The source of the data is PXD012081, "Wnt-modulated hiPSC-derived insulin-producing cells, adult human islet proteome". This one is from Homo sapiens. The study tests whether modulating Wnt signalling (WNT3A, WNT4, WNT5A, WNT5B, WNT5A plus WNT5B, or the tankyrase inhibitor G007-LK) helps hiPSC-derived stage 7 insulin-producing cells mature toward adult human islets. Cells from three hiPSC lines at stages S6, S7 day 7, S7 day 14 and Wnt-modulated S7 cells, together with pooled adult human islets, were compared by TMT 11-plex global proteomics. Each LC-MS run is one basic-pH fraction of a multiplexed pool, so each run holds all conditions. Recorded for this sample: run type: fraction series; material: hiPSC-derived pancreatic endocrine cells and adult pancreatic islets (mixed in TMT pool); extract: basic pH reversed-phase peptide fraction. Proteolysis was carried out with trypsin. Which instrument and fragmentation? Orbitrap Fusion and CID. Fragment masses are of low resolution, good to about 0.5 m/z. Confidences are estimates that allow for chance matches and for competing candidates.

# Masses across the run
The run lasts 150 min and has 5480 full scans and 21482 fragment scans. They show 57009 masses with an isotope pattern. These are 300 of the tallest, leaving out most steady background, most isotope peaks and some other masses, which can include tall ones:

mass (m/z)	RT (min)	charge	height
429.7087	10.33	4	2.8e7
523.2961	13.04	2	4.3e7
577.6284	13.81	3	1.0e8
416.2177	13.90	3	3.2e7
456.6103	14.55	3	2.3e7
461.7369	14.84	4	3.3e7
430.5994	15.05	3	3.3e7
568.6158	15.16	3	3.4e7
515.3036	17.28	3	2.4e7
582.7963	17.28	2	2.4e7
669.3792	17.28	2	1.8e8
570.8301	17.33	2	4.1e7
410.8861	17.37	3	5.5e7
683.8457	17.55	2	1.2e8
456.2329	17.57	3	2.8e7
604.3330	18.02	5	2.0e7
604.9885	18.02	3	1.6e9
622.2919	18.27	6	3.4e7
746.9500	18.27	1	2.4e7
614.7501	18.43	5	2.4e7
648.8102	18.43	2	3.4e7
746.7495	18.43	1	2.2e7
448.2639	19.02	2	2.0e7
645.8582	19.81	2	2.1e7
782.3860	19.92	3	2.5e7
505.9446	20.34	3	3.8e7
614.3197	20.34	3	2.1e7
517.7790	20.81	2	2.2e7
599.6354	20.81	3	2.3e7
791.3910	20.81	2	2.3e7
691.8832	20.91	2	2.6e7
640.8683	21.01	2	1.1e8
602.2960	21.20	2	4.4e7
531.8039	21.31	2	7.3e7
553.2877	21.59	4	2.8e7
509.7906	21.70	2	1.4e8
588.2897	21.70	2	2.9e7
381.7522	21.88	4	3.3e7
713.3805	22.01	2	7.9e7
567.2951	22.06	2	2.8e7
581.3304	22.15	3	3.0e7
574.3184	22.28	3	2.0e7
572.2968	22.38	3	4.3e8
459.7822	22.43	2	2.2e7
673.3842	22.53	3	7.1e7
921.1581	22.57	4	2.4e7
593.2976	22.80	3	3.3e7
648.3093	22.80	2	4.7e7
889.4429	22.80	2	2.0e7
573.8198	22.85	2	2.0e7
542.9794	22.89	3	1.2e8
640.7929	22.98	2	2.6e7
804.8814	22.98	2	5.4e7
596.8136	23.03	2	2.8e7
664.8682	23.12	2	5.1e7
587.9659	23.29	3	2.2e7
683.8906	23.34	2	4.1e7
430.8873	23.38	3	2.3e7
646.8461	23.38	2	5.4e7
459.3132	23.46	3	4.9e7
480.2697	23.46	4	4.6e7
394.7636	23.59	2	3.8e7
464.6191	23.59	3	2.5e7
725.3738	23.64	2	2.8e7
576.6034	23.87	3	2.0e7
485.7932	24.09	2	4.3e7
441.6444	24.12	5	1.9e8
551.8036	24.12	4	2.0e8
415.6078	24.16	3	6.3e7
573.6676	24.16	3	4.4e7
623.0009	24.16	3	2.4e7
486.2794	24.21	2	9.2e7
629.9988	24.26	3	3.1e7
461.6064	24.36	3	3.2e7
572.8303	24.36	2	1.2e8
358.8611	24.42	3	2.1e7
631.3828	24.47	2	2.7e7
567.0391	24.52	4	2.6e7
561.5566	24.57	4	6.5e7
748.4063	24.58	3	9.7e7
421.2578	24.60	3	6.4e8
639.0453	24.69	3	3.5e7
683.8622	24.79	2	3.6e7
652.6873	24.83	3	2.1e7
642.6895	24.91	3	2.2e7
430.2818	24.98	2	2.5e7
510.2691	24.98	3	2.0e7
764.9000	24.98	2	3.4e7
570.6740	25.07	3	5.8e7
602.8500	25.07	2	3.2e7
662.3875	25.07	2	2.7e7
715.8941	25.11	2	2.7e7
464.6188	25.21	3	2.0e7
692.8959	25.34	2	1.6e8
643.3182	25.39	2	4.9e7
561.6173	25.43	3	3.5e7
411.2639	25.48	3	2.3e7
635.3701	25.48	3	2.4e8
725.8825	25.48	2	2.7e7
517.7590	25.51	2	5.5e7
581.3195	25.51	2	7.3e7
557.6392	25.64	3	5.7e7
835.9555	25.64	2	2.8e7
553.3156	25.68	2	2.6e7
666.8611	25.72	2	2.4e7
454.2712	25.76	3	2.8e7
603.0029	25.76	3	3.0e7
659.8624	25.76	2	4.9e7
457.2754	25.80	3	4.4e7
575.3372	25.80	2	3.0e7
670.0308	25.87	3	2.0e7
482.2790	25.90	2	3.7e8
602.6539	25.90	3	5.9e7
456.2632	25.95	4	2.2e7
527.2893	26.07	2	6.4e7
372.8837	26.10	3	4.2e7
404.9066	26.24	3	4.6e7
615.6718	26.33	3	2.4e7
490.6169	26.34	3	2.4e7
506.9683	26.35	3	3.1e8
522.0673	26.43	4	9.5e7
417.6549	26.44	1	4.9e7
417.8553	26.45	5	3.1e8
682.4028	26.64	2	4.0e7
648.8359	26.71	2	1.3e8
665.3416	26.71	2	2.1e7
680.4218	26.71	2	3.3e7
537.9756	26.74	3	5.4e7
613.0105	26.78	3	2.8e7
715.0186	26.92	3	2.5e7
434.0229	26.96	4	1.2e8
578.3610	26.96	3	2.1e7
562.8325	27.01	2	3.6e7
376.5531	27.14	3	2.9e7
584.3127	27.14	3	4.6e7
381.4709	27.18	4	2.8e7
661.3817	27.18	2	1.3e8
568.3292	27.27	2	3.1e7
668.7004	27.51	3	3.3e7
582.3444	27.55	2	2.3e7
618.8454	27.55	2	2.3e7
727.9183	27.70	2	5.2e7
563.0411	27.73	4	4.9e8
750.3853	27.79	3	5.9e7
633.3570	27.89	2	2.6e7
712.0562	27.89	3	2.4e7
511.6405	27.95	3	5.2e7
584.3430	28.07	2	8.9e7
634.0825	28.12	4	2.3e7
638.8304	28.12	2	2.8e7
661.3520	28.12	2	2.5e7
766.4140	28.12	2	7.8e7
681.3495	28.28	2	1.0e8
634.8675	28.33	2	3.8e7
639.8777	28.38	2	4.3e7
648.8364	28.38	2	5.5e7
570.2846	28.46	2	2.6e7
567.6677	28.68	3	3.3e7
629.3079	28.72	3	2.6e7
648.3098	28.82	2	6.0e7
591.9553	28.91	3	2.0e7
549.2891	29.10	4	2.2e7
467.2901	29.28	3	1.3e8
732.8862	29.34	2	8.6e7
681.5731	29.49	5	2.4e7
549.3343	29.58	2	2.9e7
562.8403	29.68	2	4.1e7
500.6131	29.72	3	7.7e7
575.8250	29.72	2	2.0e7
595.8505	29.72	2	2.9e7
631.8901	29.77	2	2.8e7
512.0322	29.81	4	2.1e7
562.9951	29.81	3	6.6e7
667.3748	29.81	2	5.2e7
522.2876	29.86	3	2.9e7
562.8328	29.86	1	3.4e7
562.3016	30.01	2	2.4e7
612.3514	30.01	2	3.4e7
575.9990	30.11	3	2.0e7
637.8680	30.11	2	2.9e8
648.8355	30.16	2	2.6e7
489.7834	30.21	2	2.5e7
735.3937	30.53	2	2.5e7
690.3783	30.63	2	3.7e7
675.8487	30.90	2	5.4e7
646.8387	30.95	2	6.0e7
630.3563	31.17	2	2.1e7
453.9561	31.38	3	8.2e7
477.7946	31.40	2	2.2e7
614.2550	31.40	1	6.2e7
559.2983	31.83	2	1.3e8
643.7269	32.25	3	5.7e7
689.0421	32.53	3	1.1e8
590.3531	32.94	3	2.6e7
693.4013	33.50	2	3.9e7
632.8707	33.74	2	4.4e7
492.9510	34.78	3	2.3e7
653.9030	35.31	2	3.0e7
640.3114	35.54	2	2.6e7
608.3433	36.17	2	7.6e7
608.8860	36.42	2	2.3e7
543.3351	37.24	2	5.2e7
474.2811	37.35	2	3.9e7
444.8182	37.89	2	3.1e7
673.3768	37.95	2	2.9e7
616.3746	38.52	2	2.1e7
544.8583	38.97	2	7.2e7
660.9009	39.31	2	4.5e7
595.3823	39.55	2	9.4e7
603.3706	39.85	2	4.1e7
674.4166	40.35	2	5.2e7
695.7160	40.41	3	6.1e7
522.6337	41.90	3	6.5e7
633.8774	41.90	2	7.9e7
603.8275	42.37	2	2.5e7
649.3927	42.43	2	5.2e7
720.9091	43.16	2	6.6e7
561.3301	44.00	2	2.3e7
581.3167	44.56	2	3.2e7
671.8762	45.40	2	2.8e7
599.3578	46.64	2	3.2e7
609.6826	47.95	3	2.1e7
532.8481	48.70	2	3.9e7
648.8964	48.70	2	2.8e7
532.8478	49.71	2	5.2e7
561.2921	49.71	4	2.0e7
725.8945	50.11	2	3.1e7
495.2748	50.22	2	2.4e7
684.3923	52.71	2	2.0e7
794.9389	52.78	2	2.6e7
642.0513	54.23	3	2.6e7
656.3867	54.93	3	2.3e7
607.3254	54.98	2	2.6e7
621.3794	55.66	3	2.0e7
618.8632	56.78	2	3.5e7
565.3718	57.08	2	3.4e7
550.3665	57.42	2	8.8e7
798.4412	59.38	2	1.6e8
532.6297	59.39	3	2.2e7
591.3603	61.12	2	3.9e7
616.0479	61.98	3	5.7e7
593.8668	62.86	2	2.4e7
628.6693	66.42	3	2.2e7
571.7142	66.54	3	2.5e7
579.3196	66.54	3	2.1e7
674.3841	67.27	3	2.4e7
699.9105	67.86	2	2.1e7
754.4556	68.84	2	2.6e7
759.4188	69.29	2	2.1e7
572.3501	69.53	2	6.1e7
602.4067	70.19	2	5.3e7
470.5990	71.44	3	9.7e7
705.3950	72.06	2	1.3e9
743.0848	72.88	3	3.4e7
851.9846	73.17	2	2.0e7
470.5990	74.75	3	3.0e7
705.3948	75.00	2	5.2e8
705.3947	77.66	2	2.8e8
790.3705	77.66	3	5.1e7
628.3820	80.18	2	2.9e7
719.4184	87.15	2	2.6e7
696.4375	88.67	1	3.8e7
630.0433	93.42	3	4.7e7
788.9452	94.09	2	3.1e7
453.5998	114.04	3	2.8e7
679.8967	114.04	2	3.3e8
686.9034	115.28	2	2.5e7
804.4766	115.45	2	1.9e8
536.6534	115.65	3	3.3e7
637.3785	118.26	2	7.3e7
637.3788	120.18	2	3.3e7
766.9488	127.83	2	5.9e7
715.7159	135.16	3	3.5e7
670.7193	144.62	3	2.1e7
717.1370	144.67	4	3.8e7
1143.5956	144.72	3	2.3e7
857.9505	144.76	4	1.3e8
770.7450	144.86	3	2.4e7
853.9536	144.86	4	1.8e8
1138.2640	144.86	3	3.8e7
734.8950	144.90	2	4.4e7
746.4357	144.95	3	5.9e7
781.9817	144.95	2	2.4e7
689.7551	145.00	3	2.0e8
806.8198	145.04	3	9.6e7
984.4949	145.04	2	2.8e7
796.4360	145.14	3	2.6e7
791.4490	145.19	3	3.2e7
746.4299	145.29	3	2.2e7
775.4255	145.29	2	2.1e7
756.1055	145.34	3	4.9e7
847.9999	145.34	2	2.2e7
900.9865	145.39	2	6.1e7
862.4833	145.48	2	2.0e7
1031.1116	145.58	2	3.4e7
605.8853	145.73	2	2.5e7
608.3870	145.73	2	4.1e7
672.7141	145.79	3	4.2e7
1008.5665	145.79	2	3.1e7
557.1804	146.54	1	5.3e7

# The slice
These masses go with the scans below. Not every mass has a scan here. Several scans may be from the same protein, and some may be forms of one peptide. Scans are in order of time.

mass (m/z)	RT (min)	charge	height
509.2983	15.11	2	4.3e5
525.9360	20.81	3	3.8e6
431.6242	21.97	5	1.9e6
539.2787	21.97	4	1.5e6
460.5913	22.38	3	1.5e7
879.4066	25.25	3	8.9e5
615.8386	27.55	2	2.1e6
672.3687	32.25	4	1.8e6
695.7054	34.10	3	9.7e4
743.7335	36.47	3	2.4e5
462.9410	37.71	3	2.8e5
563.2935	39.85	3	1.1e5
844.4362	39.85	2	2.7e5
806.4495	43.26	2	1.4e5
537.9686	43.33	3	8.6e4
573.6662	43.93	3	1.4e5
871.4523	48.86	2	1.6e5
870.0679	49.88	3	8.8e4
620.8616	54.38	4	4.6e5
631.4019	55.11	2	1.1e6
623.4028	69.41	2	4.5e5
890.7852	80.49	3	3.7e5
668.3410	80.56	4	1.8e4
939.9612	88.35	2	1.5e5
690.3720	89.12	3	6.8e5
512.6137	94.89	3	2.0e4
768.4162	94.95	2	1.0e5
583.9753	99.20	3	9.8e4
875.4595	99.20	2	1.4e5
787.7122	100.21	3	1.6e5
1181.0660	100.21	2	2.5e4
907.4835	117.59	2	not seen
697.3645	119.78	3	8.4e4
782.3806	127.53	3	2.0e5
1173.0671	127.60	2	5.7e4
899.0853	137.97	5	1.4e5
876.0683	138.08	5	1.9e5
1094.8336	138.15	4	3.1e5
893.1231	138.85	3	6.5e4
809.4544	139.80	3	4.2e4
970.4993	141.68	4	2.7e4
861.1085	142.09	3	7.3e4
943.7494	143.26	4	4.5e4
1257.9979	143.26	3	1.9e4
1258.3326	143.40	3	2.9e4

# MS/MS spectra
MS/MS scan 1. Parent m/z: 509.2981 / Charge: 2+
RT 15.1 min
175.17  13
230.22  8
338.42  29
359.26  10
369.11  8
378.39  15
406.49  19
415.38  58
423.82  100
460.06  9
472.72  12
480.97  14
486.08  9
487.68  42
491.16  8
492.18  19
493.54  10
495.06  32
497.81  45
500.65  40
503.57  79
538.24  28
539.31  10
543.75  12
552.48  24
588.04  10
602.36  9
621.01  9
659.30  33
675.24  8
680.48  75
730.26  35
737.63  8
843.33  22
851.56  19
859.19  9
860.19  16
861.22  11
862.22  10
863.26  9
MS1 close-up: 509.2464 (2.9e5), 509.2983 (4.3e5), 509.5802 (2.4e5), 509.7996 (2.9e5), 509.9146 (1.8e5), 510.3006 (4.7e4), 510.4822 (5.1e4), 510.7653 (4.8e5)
Suggested sequence: (tmt)-ETAAGALR
Reliability: 99%
Alternatives: nothing close
Source protein: HEAT repeat-containing protein 3 (HEATR3, Q7Z4Q2)
Identified fragments: y1 (175.17), y3 or b1 (359.26), b2 (460.06), prec-H2O++ (500.65), b4 (602.36), y7 or b5 (659.30), b6 (730.26), b7 (843.33)

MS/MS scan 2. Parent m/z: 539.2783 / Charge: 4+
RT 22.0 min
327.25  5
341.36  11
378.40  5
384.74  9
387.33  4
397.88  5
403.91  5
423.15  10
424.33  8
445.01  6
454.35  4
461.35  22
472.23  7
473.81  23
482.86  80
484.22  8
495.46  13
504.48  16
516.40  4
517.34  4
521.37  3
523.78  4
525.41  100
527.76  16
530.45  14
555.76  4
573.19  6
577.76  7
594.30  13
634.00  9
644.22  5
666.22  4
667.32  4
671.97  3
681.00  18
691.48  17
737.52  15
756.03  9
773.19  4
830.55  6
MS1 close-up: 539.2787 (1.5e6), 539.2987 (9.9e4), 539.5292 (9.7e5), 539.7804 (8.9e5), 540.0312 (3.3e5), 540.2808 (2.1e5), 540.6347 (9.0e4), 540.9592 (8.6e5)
Suggested sequence: (tmt)-GHAWLK(tmt)DDEATHC(cam)R
Reliability: 99%
Alternatives: nothing close
Source protein: RUN and FYVE domain-containing protein 1 (RUFY1, Q96T51)
Identified fragments: b4++ (341.36), y6++ (387.33), b5++ (397.88), b7+++ (423.15), b8+++ (461.35), y3 (472.23), b3 (495.46), b9+++ (504.48), y4 (573.19), b7++ (634.00), y5 (644.22), y9++ (681.00), b8++ (691.48), y10++ (737.52), b9++ (756.03), y11++ (830.55)

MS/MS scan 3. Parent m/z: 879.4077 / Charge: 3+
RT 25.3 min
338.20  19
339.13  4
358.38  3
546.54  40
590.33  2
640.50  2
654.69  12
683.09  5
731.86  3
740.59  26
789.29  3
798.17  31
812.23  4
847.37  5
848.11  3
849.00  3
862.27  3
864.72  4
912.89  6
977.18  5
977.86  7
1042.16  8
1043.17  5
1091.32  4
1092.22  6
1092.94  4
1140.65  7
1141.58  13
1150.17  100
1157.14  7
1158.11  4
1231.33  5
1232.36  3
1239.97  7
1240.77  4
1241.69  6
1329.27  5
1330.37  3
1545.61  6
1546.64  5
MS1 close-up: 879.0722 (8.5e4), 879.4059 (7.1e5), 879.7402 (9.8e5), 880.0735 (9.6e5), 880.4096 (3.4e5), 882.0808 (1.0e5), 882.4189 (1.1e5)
Suggested sequence: (tmt)-QK(tmt)FNDSEGDDTEETEDYR
Reliability: 99%
Alternatives: nothing close
Source protein: Bcl-2-associated transcription factor 1 (BCLAF1, Q9NYF8)
Identified fragments: y2 (338.20), b5++ (546.54), b7++ (654.69), y5 (683.09), b9++ (740.59), b10++ (798.17), y6 (812.23), b11++ (848.11), b3 (862.27), b12++ (912.89), b13++ (977.18), y8 (1042.16), y8 M+1 (1043.17), b5 (1091.32), b15++ (1092.22), b16++ (1150.17), y9 (1157.14), y9 M+1 (1158.11), b17++ (1231.33), y11 (1329.27), y11 M+1 (1330.37)

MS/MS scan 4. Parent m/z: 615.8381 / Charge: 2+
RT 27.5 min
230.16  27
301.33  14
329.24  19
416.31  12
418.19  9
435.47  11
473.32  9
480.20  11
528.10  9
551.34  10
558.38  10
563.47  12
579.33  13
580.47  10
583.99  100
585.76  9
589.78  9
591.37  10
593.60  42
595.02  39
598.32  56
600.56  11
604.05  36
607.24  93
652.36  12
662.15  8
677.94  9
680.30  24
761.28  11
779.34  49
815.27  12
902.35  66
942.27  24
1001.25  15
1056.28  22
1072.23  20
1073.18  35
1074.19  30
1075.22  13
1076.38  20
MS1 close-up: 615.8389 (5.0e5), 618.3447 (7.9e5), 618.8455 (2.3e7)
Suggested sequence: (tmt)-VSYTVYNR
Reliability: 99%
Alternatives: nothing close
Source protein: Autophagy-related protein 13 (ATG13, O75143)
Identified fragments: a1 (301.33), b1 (329.24), b2 (416.31), y4 or a3 (551.34), b3 (579.33), prec-H2O++ (607.24), y5 (652.36), b4-H2O (662.15), b4 (680.30), b5-H2O (761.28), b5 (779.34), y6 (815.27), y7 (902.35), b6 (942.27)

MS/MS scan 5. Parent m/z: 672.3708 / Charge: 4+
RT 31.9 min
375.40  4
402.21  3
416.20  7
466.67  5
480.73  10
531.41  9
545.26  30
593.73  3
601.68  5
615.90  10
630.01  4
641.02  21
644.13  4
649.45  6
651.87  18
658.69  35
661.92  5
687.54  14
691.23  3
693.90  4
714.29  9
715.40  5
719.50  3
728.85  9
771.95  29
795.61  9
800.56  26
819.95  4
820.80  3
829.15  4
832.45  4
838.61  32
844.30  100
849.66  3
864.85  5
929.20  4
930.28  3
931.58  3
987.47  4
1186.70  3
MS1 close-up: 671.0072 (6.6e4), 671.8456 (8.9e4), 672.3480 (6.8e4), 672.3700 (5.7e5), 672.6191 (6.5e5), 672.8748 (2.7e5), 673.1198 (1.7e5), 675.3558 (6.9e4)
Suggested sequence: (tmt)-K(tmt)GGEEEPEATK(tmt)EPLEAER
Reliability: 80%
Alternatives: (tmt)-SVDGEDAK(tmt)SEATK(tmt)SC(cam)GK(tmt) via the M+1 peak, 15%
Source protein: Paralemmin-3 (PALM3, A6NDB9), if the peptide is right
Identified fragments for the first candidate: y3 (375.40), b5++ (480.73), b6++ (545.26), b12+++ (658.69), y6 (714.29), y6 M+1 (715.40), b14+++ (728.85), b17+++ (838.61), y14++ (929.20), a5 (931.58)

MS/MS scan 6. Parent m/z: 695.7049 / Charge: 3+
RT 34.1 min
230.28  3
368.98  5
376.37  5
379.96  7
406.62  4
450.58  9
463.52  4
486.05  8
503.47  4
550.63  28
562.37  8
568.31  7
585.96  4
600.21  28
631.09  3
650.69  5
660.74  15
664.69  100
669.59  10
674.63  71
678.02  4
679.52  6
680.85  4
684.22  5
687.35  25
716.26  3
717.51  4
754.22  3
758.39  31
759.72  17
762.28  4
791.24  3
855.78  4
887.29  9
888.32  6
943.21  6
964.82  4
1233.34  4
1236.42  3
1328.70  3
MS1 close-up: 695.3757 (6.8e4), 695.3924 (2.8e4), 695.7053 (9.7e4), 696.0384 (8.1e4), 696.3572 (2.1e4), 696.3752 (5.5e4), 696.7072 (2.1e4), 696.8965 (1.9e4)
Suggested sequence: (tmt)-GSGHPAYAEVEPVGEK(tmt)
Reliability: 99%
Alternatives: nothing close
Source protein: Plexin domain-containing protein 2 (PLXDC2, Q6UX71)
Identified fragments: b6++ (368.98), y1 (376.37), y5++ (379.96), b7++ (450.58), b8++ (486.05), b9++ (550.63), y3 (562.37), b4 (568.31), b10++ (600.21), b11++ (664.69), y5 (758.39), y12++ (759.72), b13++ (762.28), b14++ (791.24), y6 (887.29), y6 M+1 (888.32)

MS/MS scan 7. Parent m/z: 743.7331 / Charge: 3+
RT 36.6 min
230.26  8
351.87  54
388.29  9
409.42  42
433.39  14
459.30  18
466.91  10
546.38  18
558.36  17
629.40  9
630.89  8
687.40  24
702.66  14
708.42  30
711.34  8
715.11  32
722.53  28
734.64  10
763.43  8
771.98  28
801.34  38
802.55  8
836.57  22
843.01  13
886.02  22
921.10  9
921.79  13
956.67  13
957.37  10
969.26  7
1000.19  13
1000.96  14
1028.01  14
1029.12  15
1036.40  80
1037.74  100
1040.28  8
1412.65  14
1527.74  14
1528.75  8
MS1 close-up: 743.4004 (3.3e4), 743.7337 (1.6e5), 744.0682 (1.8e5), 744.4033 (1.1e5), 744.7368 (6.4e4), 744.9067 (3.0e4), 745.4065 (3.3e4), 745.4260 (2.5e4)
Suggested sequence: (tmt)-SAAVENPAAQEDDRLGK(tmt)
Reliability: 99%
Alternatives: nothing close
Source protein: Zinc finger protein 618 (ZNF618, Q5T7W0)
Identified fragments: b3++ (230.26), y4++ (351.87), b2 (388.29), y5++ (409.42), y2 (433.39), b3 (459.30), y6++ (466.91), y3 (546.38), b4 (558.36), y9++ (630.89), b5 (687.40), y4 (702.66), y11++ (715.11), y12++ (771.98), b6 (801.34), y13++ (836.57), y14++ (886.02), y15++ (921.79), y16++ (957.37), b12 (1412.65), b13 (1527.74), b13 M+1 (1528.75)

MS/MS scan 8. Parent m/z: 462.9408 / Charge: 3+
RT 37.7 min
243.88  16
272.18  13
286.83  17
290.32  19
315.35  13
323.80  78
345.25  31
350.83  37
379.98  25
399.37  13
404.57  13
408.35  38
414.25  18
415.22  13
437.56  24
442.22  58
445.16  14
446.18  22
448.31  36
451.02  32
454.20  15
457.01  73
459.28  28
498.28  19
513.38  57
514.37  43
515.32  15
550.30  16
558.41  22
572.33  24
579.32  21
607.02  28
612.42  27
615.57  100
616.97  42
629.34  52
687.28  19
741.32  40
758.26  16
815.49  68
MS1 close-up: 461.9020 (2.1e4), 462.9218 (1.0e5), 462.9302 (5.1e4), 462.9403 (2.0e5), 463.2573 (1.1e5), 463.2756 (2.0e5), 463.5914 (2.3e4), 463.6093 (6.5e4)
Suggested sequence: (tmt)-ALVVEMSRPR
Reliability: 90%
Alternatives: nothing close
Identified fragments: y2 (272.18), y5++ (323.80), b2 (414.25), prec-H2O+++ (457.01), y4-NH3 (498.28), b3 (513.38), b8++ (558.41), b9++ (607.02), b4 (612.42), b5 (741.32)

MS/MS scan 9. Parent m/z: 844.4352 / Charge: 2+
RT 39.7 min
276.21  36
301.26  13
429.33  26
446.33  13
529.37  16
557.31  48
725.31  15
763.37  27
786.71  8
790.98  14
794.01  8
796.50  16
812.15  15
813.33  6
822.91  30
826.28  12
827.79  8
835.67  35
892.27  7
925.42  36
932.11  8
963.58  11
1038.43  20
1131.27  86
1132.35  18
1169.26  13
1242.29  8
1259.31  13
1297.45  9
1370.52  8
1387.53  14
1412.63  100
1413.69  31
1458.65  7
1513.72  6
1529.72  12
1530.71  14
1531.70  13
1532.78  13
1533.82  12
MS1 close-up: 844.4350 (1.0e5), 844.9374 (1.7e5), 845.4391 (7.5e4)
Suggested sequence: (tmt)-AQQPAAELMQDTR
Reliability: 99%
Alternatives: nothing close
Source protein: Tripartite motif-containing protein 26 (TRIM26, Q12899)
Identified fragments: y2 (276.21), b1 (301.26), b2 (429.33), a3 (529.37), b3 (557.31), b5 (725.31), y6 (763.37), b6 (796.50), prec-H2O++ (835.67), y7 (892.27), b7 (925.42), y8 (963.58), b8 (1038.43), y10 (1131.27), y10 M+1 (1132.35), y11 (1259.31), b10 (1297.45), y12-NH3 (1370.52), y12 (1387.53), b11 (1412.63), b11 M+1 (1413.69), b12 (1513.72)

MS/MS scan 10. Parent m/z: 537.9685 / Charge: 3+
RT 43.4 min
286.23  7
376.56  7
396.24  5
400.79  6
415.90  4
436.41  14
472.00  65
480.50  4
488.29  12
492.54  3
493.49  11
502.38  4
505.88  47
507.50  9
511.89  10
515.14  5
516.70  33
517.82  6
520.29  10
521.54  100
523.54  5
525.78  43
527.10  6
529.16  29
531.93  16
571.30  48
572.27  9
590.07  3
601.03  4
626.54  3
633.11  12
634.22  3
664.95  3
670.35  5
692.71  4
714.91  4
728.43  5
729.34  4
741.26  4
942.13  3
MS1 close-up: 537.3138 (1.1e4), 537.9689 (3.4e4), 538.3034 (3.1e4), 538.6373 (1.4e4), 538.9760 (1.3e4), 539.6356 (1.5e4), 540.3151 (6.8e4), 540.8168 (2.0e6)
Suggested sequence: (tmt)-ELQEAAAVPTTPR
Reliability: 90%
Alternatives: nothing close
Source protein: Msx2-interacting protein (SPEN, Q96T58)
Identified fragments: y5++ (286.23), b6++ (436.41), b7++ (472.00), b8++ (521.54), prec-H2O+++ (531.93), y5 (571.30), y6 (670.35), y7 (741.26)

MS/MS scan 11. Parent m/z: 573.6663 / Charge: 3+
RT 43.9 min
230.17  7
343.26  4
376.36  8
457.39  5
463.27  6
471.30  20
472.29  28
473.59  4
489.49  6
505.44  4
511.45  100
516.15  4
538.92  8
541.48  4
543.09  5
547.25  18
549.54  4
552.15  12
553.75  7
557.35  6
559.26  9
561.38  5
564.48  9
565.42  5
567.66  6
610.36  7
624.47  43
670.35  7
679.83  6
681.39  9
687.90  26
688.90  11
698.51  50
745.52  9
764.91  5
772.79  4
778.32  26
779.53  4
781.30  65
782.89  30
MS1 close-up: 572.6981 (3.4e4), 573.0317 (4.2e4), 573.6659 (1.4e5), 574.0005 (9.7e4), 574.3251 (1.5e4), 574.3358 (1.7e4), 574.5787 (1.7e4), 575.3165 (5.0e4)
Suggested sequence: (tmt)-LEPESRPAFSK(tmt)
Reliability: 99%
Alternatives: nothing close
Source protein: LIM domain kinase 2 (LIMK2, P53671)
Identified fragments: b1 (343.26), y1 (376.36), y2 (463.27), b6++ (471.30), b2 (472.29), y7++ (511.45), a3 (541.48), y3 (610.36), y9++ (624.47), y4 (681.39), b4 (698.51), y5 (778.32)

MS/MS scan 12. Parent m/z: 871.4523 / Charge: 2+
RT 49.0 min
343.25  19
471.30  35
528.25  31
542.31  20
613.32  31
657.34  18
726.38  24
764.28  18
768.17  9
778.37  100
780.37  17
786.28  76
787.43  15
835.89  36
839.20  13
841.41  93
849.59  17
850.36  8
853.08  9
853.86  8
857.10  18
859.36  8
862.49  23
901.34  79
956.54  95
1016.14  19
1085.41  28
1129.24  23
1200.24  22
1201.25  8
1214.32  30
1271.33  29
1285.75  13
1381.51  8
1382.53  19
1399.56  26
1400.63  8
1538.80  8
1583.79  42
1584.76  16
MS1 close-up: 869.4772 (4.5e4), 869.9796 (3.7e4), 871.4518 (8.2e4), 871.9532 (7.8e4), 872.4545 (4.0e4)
Suggested sequence: (tmt)-LQAALDDEEAGGRPA
Reliability: 99%
Alternatives: nothing close
Source protein: Heterogeneous nuclear ribonucleoprotein U (HNRNPU, Q00839)
Identified fragments: b1 or y3 (343.25), b2 (471.30), y6 (528.25), b3 (542.31), b4 (613.32), y7 (657.34), b5 (726.38), y8-H2O (768.17), b13++ (778.37), y8 (786.28), y8 M+1 (787.43), b6 (841.41), prec-H2O++ (862.49), y9 (901.34), b7 (956.54), y10 (1016.14), b8 (1085.41), y11 (1129.24), y12 (1200.24), y12 M+1 (1201.25), b9 (1214.32), y13 (1271.33), b10 (1285.75), b12-NH3 or y14-NH3 (1382.53), y14 or b12 (1399.56), b13-NH3 (1538.80)

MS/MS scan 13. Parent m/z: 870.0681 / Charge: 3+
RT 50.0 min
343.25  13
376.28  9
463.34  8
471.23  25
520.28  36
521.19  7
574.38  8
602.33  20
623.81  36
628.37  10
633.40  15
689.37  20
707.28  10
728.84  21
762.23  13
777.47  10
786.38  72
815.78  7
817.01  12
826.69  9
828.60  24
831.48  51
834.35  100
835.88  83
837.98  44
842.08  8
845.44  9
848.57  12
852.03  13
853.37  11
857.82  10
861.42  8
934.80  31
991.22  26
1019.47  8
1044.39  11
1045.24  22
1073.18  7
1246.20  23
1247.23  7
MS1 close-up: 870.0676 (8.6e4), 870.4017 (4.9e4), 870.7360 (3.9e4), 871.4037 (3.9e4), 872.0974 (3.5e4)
Suggested sequence: not identified

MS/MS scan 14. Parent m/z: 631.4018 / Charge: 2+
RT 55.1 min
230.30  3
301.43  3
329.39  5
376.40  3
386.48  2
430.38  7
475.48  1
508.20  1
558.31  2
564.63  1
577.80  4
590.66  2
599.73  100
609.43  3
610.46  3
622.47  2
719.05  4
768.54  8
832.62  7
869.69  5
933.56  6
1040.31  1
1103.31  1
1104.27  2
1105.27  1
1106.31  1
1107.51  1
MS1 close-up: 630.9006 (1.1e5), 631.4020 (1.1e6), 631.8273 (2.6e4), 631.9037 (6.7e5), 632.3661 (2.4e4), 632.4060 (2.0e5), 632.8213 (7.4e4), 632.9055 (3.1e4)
Suggested sequence: (tmt)-VTPLM(ox)VK(tmt)
Reliability: 90%
Alternatives: nothing close
Source protein: Selenide, water dikinase 2 (SEPHS2, Q99611)
Identified fragments: a1 (301.43), b1 (329.39), y1 (376.40), b2 (430.38), y2 (475.48), y5 (832.62), b6-NH3 (869.69), y6 (933.56)

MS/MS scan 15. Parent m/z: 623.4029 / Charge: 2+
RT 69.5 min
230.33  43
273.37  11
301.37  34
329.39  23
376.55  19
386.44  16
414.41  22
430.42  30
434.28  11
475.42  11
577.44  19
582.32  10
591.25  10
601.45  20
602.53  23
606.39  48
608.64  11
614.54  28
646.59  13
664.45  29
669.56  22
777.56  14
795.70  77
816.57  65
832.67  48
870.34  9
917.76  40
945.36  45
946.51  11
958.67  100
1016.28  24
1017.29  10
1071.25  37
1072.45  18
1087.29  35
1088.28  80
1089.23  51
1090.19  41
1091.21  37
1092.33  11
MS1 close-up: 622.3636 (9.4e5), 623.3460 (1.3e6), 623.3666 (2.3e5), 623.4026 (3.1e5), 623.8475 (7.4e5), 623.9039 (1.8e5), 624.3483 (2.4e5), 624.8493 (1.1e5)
Against scan 14, the neutral mass is about 16.00 Da lighter. Shared peaks include that scan's b1, b2, y1 and y2. Moved by the same mass: scan 14's y5 to 816.57, y6 to 917.76.
Suggested sequence: (tmt)-VTPLMVK(tmt)
Reliability: 98%
Alternatives: nothing close
Source protein: Selenide, water dikinase 2 (SEPHS2, Q99611)
Identified fragments: a1 (301.37), b1 (329.39), y1 (376.55), b2 (430.42), y2 (475.42), y3 (606.39), prec-H2O++ (614.54), y5 (816.57), y6 (917.76)

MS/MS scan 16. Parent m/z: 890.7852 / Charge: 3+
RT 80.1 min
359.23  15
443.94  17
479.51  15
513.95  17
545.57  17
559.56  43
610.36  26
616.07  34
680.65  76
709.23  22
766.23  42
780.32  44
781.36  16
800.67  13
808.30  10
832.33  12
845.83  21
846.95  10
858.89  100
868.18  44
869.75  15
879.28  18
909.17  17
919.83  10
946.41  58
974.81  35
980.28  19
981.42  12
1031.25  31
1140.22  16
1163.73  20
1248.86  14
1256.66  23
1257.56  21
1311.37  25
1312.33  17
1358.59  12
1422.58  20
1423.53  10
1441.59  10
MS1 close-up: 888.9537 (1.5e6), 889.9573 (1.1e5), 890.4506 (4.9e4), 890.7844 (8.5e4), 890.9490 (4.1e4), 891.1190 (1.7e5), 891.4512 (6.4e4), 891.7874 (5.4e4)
Suggested sequence: (tmt)-DK(tmt)LAAC(cam)LEGNC(cam)AEGLGTNYR
Reliability: 99%
Alternatives: nothing close
Source protein: Prothrombin (F2, P00734)
Identified fragments: b4++ (443.94), b5++ (479.51), b6++ (559.56), y5 (610.36), b7++ (616.07), b8++ (680.65), b9++ (709.23), b10++ (766.23), y7 (780.32), y7 M+1 (781.36), b11++ (845.83), y8 (909.17), b13++ (946.41), b14++ (974.81), y9 (980.28), y9 M+1 (981.42), b15++ (1031.25), y10 (1140.22), y19++ (1163.73), b19++ (1248.86), y12 (1311.37), y12 M+1 (1312.33)

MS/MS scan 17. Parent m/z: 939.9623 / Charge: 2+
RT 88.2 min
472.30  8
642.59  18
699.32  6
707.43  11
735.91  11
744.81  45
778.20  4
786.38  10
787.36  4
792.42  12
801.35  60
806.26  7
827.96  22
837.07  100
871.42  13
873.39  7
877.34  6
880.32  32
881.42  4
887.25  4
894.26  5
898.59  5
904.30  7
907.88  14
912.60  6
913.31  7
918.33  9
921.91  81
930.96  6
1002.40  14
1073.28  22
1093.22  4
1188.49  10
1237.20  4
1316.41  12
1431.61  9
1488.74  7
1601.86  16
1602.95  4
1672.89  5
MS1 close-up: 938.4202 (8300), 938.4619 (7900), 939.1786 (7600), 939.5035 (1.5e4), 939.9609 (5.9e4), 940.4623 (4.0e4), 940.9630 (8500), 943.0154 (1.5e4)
Suggested sequence: (tmt)-LEGLGSSEADQDGLAST
Reliability: 99%
Alternatives: nothing close
Source protein: Cytoskeleton-associated protein 4 (CKAP4, Q07065)
Identified fragments: b2 (472.30), b5 (699.32), b6 (786.38), b6 M+1 (787.36), y8 (806.26), b7 (873.39), y9 (877.34), prec-H2O++ (930.96), b8 (1002.40), b10 (1188.49), b11 (1316.41), b12 (1431.61), b13 (1488.74), b14 (1601.86), b14 M+1 (1602.95), b15 (1672.89)

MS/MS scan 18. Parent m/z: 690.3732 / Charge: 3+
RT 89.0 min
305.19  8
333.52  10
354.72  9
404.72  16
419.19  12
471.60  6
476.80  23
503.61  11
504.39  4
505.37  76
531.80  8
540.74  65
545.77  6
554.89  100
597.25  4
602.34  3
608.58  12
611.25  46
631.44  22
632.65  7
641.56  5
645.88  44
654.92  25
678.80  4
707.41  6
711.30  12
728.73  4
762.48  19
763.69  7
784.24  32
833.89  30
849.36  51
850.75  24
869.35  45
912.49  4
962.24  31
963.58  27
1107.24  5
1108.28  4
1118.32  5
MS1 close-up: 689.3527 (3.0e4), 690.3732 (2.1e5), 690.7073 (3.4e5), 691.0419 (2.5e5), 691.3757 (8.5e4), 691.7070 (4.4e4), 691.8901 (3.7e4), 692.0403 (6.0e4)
Suggested sequence: (tmt)-LQHVEDGVLSMQVASAR
Reliability: 99%
Alternatives: nothing close
Source protein: Cytoskeleton-associated protein 4 (CKAP4, Q07065)
Identified fragments: y3 (333.52), b4++ (354.72), b5++ (419.19), b2 (471.60), y5 (503.61), b3 (608.58), b9++ (611.25), y6 (631.44), b4 (707.41), b11-H2O++ (711.30), y7 (762.48), b12++ (784.24), b13++ (833.89), y8 (849.36), b14++ (869.35), b15++ (912.49)

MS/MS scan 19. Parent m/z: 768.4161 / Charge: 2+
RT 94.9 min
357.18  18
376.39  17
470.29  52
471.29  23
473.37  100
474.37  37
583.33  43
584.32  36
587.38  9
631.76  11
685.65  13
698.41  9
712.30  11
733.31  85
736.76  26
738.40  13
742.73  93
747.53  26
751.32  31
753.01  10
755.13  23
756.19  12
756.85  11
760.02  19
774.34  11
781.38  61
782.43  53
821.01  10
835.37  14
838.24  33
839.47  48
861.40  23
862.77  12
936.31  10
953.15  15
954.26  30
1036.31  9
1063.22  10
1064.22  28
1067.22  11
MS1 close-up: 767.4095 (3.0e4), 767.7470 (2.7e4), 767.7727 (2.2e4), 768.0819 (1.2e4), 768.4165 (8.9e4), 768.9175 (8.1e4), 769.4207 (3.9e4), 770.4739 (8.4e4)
Suggested sequence: (ac)-AENLLDGPPNPK(tmt)
Reliability: 99%
Alternatives: nothing close
Source protein: CREB-binding protein (CREBBP, Q92793)
Identified fragments: b3 (357.18), y1 (376.39), b4 (470.29), y2 (473.37), y2 M+1 (474.37), b5 (583.33), y3 (587.38), b6 (698.41), b7-NH3 (738.40), y5 (781.38), b8-NH3 (835.37), y6 (838.24)

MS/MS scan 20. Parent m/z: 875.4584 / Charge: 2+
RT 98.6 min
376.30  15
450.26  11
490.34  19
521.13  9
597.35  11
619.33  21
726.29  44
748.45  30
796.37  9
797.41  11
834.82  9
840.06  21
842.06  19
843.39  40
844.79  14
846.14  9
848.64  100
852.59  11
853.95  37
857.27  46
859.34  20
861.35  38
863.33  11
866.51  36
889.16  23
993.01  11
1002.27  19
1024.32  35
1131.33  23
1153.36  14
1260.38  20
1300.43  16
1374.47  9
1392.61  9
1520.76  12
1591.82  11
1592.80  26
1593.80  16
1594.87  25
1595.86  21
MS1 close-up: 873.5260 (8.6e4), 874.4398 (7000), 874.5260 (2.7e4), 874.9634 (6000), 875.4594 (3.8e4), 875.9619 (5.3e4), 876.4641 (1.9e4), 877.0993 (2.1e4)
Suggested sequence: (tmt)-GYFEYIEENK(tmt)
Reliability: 99%
Alternatives: nothing close
Source protein: Heterogeneous nuclear ribonucleoprotein U (HNRNPU, Q00839)
Identified fragments: y1 (376.30), b2 (450.26), y2 (490.34), b3 (597.35), y3 (619.33), b4 (726.29), y4 (748.45), y5 (861.35), prec-H2O++ (866.51), b5 (889.16), b6 (1002.27), y6 (1024.32), b7 (1131.33), y7 (1153.36), b8 (1260.38), y8 (1300.43), b9 (1374.47)

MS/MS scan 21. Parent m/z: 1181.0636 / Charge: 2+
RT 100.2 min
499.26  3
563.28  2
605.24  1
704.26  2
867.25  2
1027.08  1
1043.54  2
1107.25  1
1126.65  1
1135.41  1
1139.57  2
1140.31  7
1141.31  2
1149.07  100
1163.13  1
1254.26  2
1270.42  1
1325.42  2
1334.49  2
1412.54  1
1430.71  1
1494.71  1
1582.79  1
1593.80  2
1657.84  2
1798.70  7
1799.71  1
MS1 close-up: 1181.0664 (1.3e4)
Suggested sequence: (tmt)-NC(cam)TVYC(cam)GGIASGLTDQLM(ox)R
Reliability: 90%
Alternatives: nothing close
Source protein: Nucleolysin TIAR (TIAL1, Q01085)
Identified fragments: b9 (1254.26), b11 (1412.54), y15 (1657.84), b15 (1798.70), b15 M+1 (1799.71)

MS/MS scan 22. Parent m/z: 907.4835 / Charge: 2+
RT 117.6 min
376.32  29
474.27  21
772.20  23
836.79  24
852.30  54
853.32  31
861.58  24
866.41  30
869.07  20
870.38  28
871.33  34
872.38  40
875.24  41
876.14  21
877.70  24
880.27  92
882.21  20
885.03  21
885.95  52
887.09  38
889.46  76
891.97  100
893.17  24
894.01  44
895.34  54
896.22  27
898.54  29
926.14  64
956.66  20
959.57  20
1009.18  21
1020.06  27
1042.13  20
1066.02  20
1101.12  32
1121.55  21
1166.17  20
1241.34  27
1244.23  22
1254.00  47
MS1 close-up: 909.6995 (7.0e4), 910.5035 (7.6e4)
Suggested sequence: (tmt)-DEVAQMYC(cam)LVK(tmt)
Reliability: 65%
Alternatives: (tmt)-QSREGAAM(ox)GFTGK(tmt), 10%
Source protein: Phosphatidylinositol 4,5-bisphosphate 3-kinase catalytic subunit alpha isoform (PIK3CA, P42336), if the peptide is right
Identified fragments for the first candidate: y1 (376.32), b2 (474.27), b5 (772.20), prec-H2O++ (898.54)

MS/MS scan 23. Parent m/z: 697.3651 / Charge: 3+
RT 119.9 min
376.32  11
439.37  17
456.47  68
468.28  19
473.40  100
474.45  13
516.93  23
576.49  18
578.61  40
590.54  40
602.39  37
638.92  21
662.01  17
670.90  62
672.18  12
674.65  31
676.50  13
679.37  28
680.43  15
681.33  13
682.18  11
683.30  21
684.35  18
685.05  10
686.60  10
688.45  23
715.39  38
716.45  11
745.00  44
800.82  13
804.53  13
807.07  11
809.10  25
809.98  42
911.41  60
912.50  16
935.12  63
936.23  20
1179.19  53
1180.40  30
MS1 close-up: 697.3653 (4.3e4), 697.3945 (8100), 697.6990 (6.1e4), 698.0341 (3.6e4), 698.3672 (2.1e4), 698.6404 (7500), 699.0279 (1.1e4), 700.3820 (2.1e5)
Suggested sequence: (tmt)-C(cam)MDGNQPFPVLEPK(tmt)
Reliability: 99%
Alternatives: nothing close
Source protein: Liprin-beta-2 (PPFIBP2, Q8ND30)
Identified fragments: y1 (376.32), y6++ (456.47), b6++ (468.28), y2 (473.40), y2 M+1 (474.45), b7++ (516.93), y8++ (578.61), b8++ (590.54), y3 (602.39), b9++ (638.92), b10-H2O++ (679.37), b10++ (688.45), y4 (715.39), y4 M+1 (716.45), b11++ (745.00), b5 (807.07), b12++ (809.10), y6 (911.41), y6 M+1 (912.50), b6 (935.12), b6 M+1 (936.23)

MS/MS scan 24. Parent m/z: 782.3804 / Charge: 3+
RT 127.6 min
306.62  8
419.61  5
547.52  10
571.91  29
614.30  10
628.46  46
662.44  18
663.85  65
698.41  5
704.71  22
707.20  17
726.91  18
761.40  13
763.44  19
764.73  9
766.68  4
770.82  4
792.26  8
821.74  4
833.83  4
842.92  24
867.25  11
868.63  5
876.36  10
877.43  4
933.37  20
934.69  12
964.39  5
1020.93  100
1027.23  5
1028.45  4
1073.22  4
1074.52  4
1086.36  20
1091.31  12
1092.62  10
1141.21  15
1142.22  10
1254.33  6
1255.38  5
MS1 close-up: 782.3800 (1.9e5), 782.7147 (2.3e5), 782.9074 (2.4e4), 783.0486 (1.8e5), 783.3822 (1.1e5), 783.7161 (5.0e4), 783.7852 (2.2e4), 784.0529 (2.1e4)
Suggested sequence: (tmt)-NC(cam)TVYC(cam)GGIASGLTDQLMR
Reliability: 99%
Alternatives: nothing close
Source protein: Nucleolysin TIAR (TIAL1, Q01085)
Identified fragments: y4 (547.52), y5 (662.44), b11++ (707.20), y6 (763.44), b13++ (792.26), y15++ (821.74), b5 (867.25), y7 (876.36), y7 M+1 (877.43), y8 (933.37), b16++ (964.39), b17++ (1020.93), y10-NH3 (1074.52), b18++ (1086.36)

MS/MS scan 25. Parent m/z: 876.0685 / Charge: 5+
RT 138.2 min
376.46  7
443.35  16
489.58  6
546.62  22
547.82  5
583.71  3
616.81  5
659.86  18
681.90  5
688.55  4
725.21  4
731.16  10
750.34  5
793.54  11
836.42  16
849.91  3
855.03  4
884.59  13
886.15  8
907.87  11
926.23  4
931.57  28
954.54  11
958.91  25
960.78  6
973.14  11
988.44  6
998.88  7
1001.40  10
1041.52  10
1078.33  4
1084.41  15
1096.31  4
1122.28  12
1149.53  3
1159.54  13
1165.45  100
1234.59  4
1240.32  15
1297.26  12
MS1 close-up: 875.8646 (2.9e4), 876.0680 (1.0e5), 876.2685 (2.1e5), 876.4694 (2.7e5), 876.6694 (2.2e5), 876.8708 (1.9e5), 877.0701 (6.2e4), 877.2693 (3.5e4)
Suggested sequence: (tmt)-RK(tmt)PPVPLDWAEVQSQGEETNASDQQNEPQLGLK(tmt)
Reliability: 99%
Alternatives: nothing close
Source protein: SUMO-activating enzyme subunit 2 (UBA2, Q9UBT2)
Identified fragments: y1 (376.46), y2 (489.58), y3 (546.62), y4 (659.86), b8++ (681.90), y12++ (793.54), y6 (884.59), y14++ (886.15), b20+++ (907.87), b21+++ (931.57), b13++ (988.44), b23+++ (998.88), y16++ (1001.40), b24+++ (1041.52), b26+++ (1122.28), b29+++ (1240.32)

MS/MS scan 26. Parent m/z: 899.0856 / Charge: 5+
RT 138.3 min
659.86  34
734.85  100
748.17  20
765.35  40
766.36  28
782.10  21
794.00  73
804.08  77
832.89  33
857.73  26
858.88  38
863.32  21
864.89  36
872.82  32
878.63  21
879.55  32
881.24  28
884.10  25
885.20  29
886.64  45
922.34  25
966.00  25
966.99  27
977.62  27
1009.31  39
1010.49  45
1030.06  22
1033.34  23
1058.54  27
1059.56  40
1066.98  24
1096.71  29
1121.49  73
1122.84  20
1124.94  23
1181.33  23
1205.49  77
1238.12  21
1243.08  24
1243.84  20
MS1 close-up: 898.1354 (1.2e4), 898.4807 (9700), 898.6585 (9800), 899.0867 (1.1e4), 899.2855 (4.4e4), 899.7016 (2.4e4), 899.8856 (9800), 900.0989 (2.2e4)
Suggested sequence: (tmt)-FAM(ox)VAPDVQIEDGK(tmt)GTILISSEEGETEANNHK(tmt)K(tmt) via the M+1 peak
Reliability: 75%
Alternatives: (tmt)-FAM(ox)VAPDVQ(deam)IEDGK(tmt)GTILISSEEGETEANNHK(tmt)K(tmt), 10%
Source protein: SUMO-activating enzyme subunit 2 (UBA2, Q9UBT2)
Identified fragments for the first candidate: b5 (765.35), y13++ (966.00), b7 (977.62), y16++ (1122.84)

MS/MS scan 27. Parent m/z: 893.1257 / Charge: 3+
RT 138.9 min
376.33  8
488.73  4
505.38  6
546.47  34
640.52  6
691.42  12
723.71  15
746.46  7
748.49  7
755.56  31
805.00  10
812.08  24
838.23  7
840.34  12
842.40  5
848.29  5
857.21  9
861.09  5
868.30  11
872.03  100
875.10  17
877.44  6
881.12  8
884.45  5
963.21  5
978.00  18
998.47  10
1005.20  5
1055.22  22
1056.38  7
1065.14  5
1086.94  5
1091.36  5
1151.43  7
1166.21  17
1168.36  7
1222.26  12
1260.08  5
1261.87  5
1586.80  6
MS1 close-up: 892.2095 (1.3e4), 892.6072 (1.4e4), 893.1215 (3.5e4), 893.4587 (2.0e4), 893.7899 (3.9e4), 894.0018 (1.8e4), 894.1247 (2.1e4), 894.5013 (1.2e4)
Suggested sequence: (tmt)-K(tmt)EFLDGMTELGC(cam)DSMEK(tmt)
Reliability: 99%
Alternatives: nothing close
Source protein: DCN1-like protein 2 (DCUN1D2, Q6PH85)
Identified fragments: y1 (376.33), b4++ (488.73), y2 (505.38), b5++ (546.47), b9-H2O++ (746.46), b9++ (755.56), b10++ (812.08), y5 (838.23), b11++ (840.34), y13-H2O++ (842.40), b13++ (978.00), y6 (998.47), y7 (1055.22), y7 M+1 (1056.38), b15++ (1086.94), y8 (1168.36), y12 (1586.80)

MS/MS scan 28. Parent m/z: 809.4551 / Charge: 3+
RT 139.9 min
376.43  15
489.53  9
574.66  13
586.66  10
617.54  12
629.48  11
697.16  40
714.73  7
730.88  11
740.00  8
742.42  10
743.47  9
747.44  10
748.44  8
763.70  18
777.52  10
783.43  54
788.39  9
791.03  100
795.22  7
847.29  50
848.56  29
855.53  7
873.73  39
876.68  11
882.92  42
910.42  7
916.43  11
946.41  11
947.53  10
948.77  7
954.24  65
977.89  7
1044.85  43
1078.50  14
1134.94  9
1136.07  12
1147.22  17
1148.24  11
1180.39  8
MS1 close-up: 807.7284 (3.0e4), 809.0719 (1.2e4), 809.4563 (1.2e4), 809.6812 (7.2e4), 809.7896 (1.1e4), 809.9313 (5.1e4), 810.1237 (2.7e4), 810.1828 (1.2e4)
Suggested sequence: (tmt)-DC(cam)GLGDPQVASELLLK(tmt)PR
Reliability: 90%
Alternatives: nothing close
Source protein: Pentatricopeptide repeat-containing protein 1, mitochondrial (PTCD1, O75127)
Identified fragments: b9++ (586.66), y3 (629.48), y4 (742.42), b13-H2O++ (777.52), b6 (847.29), y5 (855.53), y14++ (876.68), a7 (916.43), b16++ (1078.50)

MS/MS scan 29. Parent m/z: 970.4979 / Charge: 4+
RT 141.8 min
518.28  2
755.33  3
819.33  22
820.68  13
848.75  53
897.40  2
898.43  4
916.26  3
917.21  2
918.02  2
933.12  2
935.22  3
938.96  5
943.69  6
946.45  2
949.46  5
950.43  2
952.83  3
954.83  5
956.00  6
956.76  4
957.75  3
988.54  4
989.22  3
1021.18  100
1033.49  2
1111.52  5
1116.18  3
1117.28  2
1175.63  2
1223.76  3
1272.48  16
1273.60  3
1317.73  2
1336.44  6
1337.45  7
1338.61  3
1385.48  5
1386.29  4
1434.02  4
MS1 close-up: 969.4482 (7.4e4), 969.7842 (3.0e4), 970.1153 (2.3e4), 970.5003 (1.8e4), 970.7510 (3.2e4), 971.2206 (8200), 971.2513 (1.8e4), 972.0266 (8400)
Suggested sequence: (tmt)-NQM(ox)AEPPPPEPPAGPSEVEQQLQAEAEHLRK(tmt)
Reliability: 90%
Alternatives: nothing close
Source protein: Golgin subfamily A member 2 (GOLGA2, Q08379)
Identified fragments: b5 (819.33), y21+++ (848.75), b6-H2O (898.43), b6 (916.26), y26+++ (1021.18), y7 (1111.52), y20++ (1223.76), y21++ (1272.48)

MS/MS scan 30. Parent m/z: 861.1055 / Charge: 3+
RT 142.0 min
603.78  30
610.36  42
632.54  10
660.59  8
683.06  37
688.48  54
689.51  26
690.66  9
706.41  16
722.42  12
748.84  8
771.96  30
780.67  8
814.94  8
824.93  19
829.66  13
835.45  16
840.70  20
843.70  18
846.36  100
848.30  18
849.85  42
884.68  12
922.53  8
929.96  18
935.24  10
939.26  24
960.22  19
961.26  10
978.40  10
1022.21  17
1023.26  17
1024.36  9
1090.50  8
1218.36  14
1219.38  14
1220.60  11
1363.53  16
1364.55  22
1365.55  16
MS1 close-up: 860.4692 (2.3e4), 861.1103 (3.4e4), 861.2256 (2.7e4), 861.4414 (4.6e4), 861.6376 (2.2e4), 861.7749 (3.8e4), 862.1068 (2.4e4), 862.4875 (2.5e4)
Suggested sequence: (tmt)-C(cam)ALC(cam)LINMGTPVSSC(cam)PGGTK(tmt)
Reliability: 90%
Alternatives: nothing close
Source protein: GATOR2 complex protein MIOS (MIOS, Q9NXC5)
Identified fragments: y11++ (660.59), y5 or y12++ (688.48), b12++ (780.67), b13-H2O++ (814.94), y6 (848.30), y7 (935.24), b6 (960.22), b6 M+1 (961.26), y8 (1022.21), y10 (1218.36), b10 (1363.53)

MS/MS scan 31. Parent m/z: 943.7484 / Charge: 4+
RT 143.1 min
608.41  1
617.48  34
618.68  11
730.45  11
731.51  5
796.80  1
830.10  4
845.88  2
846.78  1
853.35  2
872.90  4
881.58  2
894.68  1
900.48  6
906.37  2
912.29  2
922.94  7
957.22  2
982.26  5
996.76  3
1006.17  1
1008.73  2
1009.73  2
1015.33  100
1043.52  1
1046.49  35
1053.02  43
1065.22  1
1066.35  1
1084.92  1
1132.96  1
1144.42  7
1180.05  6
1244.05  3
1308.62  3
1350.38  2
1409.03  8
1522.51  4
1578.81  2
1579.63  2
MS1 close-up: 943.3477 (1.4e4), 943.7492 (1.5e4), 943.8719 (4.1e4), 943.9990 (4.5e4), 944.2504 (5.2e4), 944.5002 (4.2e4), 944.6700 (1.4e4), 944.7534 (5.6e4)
Suggested sequence: (tmt)-LDEDSGK(tmt)ADSDVADDVPVAQETVQVIPGSK(tmt)
Reliability: 90%
Alternatives: nothing close
Source protein: Oxysterol-binding protein-related protein 2 (OSBPL2, Q9H1P3)
Identified fragments: y4 (617.48), y4 M+1 (618.68), y5 (730.45), y5 M+1 (731.51), b13++ (881.58), b15++ (996.76), b16++ (1046.49), b18++ (1144.42), b19++ (1180.05), b20++ (1244.05), b21++ (1308.62)

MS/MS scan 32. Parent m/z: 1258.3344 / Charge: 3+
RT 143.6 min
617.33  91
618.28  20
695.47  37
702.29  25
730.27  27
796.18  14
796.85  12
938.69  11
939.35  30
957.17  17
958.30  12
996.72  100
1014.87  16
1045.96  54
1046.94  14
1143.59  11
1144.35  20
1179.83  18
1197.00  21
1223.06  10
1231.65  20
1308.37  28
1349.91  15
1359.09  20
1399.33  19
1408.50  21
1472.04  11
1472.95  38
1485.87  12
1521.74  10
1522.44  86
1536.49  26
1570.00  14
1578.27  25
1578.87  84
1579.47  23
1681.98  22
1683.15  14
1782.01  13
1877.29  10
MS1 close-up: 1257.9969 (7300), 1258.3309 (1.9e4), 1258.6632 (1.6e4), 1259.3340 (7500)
Suggested sequence: (tmt)-LDEDSGK(tmt)ADSDVADDVPVAQETVQVIPGSK(tmt) via the M+1 peak
Reliability: 90%
Alternatives: nothing close
Source protein: Oxysterol-binding protein-related protein 2 (OSBPL2, Q9H1P3)
Identified fragments: y4 (617.33), y4 M+1 (618.28), b9++ (695.47), b4 (702.29), y5 (730.27), b11++ (796.85), b15++ (996.72), b16++ (1045.96), b18++ (1144.35), b19++ (1179.83), b21++ (1308.37), b22++ (1359.09), b23-H2O++ (1399.33), b23++ (1408.50), b24++ (1472.04), y12 (1485.87), b25++ (1521.74), b26++ (1578.27), y14 (1681.98), y14 M+1 (1683.15)

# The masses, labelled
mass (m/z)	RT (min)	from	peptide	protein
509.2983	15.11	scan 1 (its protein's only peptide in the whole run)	(tmt)-ETAAGALR	HEATR3 (rests on one peptide)
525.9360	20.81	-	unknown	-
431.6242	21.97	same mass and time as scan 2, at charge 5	(tmt)-GHAWLK(tmt)DDEATHC(cam)R	RUFY1
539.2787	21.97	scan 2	(tmt)-GHAWLK(tmt)DDEATHC(cam)R	RUFY1
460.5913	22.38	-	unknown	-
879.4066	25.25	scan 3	(tmt)-QK(tmt)FNDSEGDDTEETEDYR	BCLAF1
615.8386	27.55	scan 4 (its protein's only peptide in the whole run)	(tmt)-VSYTVYNR	ATG13 (rests on one peptide)
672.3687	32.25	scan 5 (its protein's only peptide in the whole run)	(tmt)-K(tmt)GGEEEPEATK(tmt)EPLEAER (uncertain)	PALM3, if the peptide is right (rests on one peptide)
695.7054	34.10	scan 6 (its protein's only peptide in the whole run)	(tmt)-GSGHPAYAEVEPVGEK(tmt)	PLXDC2 (rests on one peptide)
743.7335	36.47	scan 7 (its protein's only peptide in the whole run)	(tmt)-SAAVENPAAQEDDRLGK(tmt)	ZNF618 (rests on one peptide)
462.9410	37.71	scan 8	(tmt)-ALVVEMSRPR	-
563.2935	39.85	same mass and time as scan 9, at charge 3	(tmt)-AQQPAAELMQDTR	TRIM26
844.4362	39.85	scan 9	(tmt)-AQQPAAELMQDTR	TRIM26
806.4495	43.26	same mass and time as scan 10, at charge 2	(tmt)-ELQEAAAVPTTPR	SPEN
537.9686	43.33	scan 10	(tmt)-ELQEAAAVPTTPR	SPEN
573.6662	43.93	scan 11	(tmt)-LEPESRPAFSK(tmt)	LIMK2
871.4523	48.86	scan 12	(tmt)-LQAALDDEEAGGRPA	HNRNPU
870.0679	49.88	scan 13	unknown	-
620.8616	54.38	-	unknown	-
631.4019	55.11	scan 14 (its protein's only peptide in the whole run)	(tmt)-VTPLM(ox)VK(tmt)	SEPHS2 (rests on one peptide)
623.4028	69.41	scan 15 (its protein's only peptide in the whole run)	(tmt)-VTPLMVK(tmt)	SEPHS2 (rests on one peptide)
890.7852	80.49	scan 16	(tmt)-DK(tmt)LAAC(cam)LEGNC(cam)AEGLGTNYR	F2
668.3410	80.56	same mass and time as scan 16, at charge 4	(tmt)-DK(tmt)LAAC(cam)LEGNC(cam)AEGLGTNYR	F2
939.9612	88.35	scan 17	(tmt)-LEGLGSSEADQDGLAST	CKAP4
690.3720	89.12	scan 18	(tmt)-LQHVEDGVLSMQVASAR	CKAP4
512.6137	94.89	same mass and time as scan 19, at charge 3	(ac)-AENLLDGPPNPK(tmt)	CREBBP
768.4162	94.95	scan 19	(ac)-AENLLDGPPNPK(tmt)	CREBBP
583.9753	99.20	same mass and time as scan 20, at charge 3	(tmt)-GYFEYIEENK(tmt)	HNRNPU
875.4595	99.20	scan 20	(tmt)-GYFEYIEENK(tmt)	HNRNPU
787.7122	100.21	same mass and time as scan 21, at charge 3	(tmt)-NC(cam)TVYC(cam)GGIASGLTDQLM(ox)R	TIAL1
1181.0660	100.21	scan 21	(tmt)-NC(cam)TVYC(cam)GGIASGLTDQLM(ox)R	TIAL1
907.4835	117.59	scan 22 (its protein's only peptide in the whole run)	(tmt)-DEVAQMYC(cam)LVK(tmt) (uncertain)	PIK3CA, if the peptide is right (rests on one peptide)
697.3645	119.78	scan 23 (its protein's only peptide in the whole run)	(tmt)-C(cam)MDGNQPFPVLEPK(tmt)	PPFIBP2 (rests on one peptide)
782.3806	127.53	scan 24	(tmt)-NC(cam)TVYC(cam)GGIASGLTDQLMR	TIAL1
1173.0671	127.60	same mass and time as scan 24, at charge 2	(tmt)-NC(cam)TVYC(cam)GGIASGLTDQLMR	TIAL1
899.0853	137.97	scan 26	(tmt)-FAM(ox)VAPDVQIEDGK(tmt)GTILISSEEGETEANNHK(tmt)K(tmt) via the M+1 peak (uncertain)	UBA2
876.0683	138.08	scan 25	(tmt)-RK(tmt)PPVPLDWAEVQSQGEETNASDQQNEPQLGLK(tmt)	UBA2
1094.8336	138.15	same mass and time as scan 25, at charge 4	(tmt)-RK(tmt)PPVPLDWAEVQSQGEETNASDQQNEPQLGLK(tmt)	UBA2
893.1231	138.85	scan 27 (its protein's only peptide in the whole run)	(tmt)-K(tmt)EFLDGMTELGC(cam)DSMEK(tmt)	DCUN1D2 (rests on one peptide)
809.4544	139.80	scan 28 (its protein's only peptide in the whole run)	(tmt)-DC(cam)GLGDPQVASELLLK(tmt)PR	PTCD1 (rests on one peptide)
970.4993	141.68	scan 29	(tmt)-NQM(ox)AEPPPPEPPAGPSEVEQQLQAEAEHLRK(tmt)	GOLGA2
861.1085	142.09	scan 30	(tmt)-C(cam)ALC(cam)LINMGTPVSSC(cam)PGGTK(tmt)	MIOS
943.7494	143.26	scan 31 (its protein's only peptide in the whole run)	(tmt)-LDEDSGK(tmt)ADSDVADDVPVAQETVQVIPGSK(tmt)	OSBPL2 (rests on one peptide)
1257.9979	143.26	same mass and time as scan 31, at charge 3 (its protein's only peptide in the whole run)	(tmt)-LDEDSGK(tmt)ADSDVADDVPVAQETVQVIPGSK(tmt)	OSBPL2 (rests on one peptide)
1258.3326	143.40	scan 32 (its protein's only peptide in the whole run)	(tmt)-LDEDSGK(tmt)ADSDVADDVPVAQETVQVIPGSK(tmt) via the M+1 peak	OSBPL2 (rests on one peptide)

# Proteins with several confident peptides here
- Scans 12 and 20: 2 peptides of Heterogeneous nuclear ribonucleoprotein U (HNRNPU, Q00839). These scans cover residues 38-52 and 256-265 of its 825 residues.
- Scans 17 and 18: 2 peptides of Cytoskeleton-associated protein 4 (CKAP4, Q07065). These scans cover residues 413-429 and 455-471 of its 602 residues.
- Scans 25 and 26: 2 peptides of SUMO-activating enzyme subunit 2 (UBA2, Q9UBT2). These scans cover residues 276-308 and 473-505 of its 640 residues.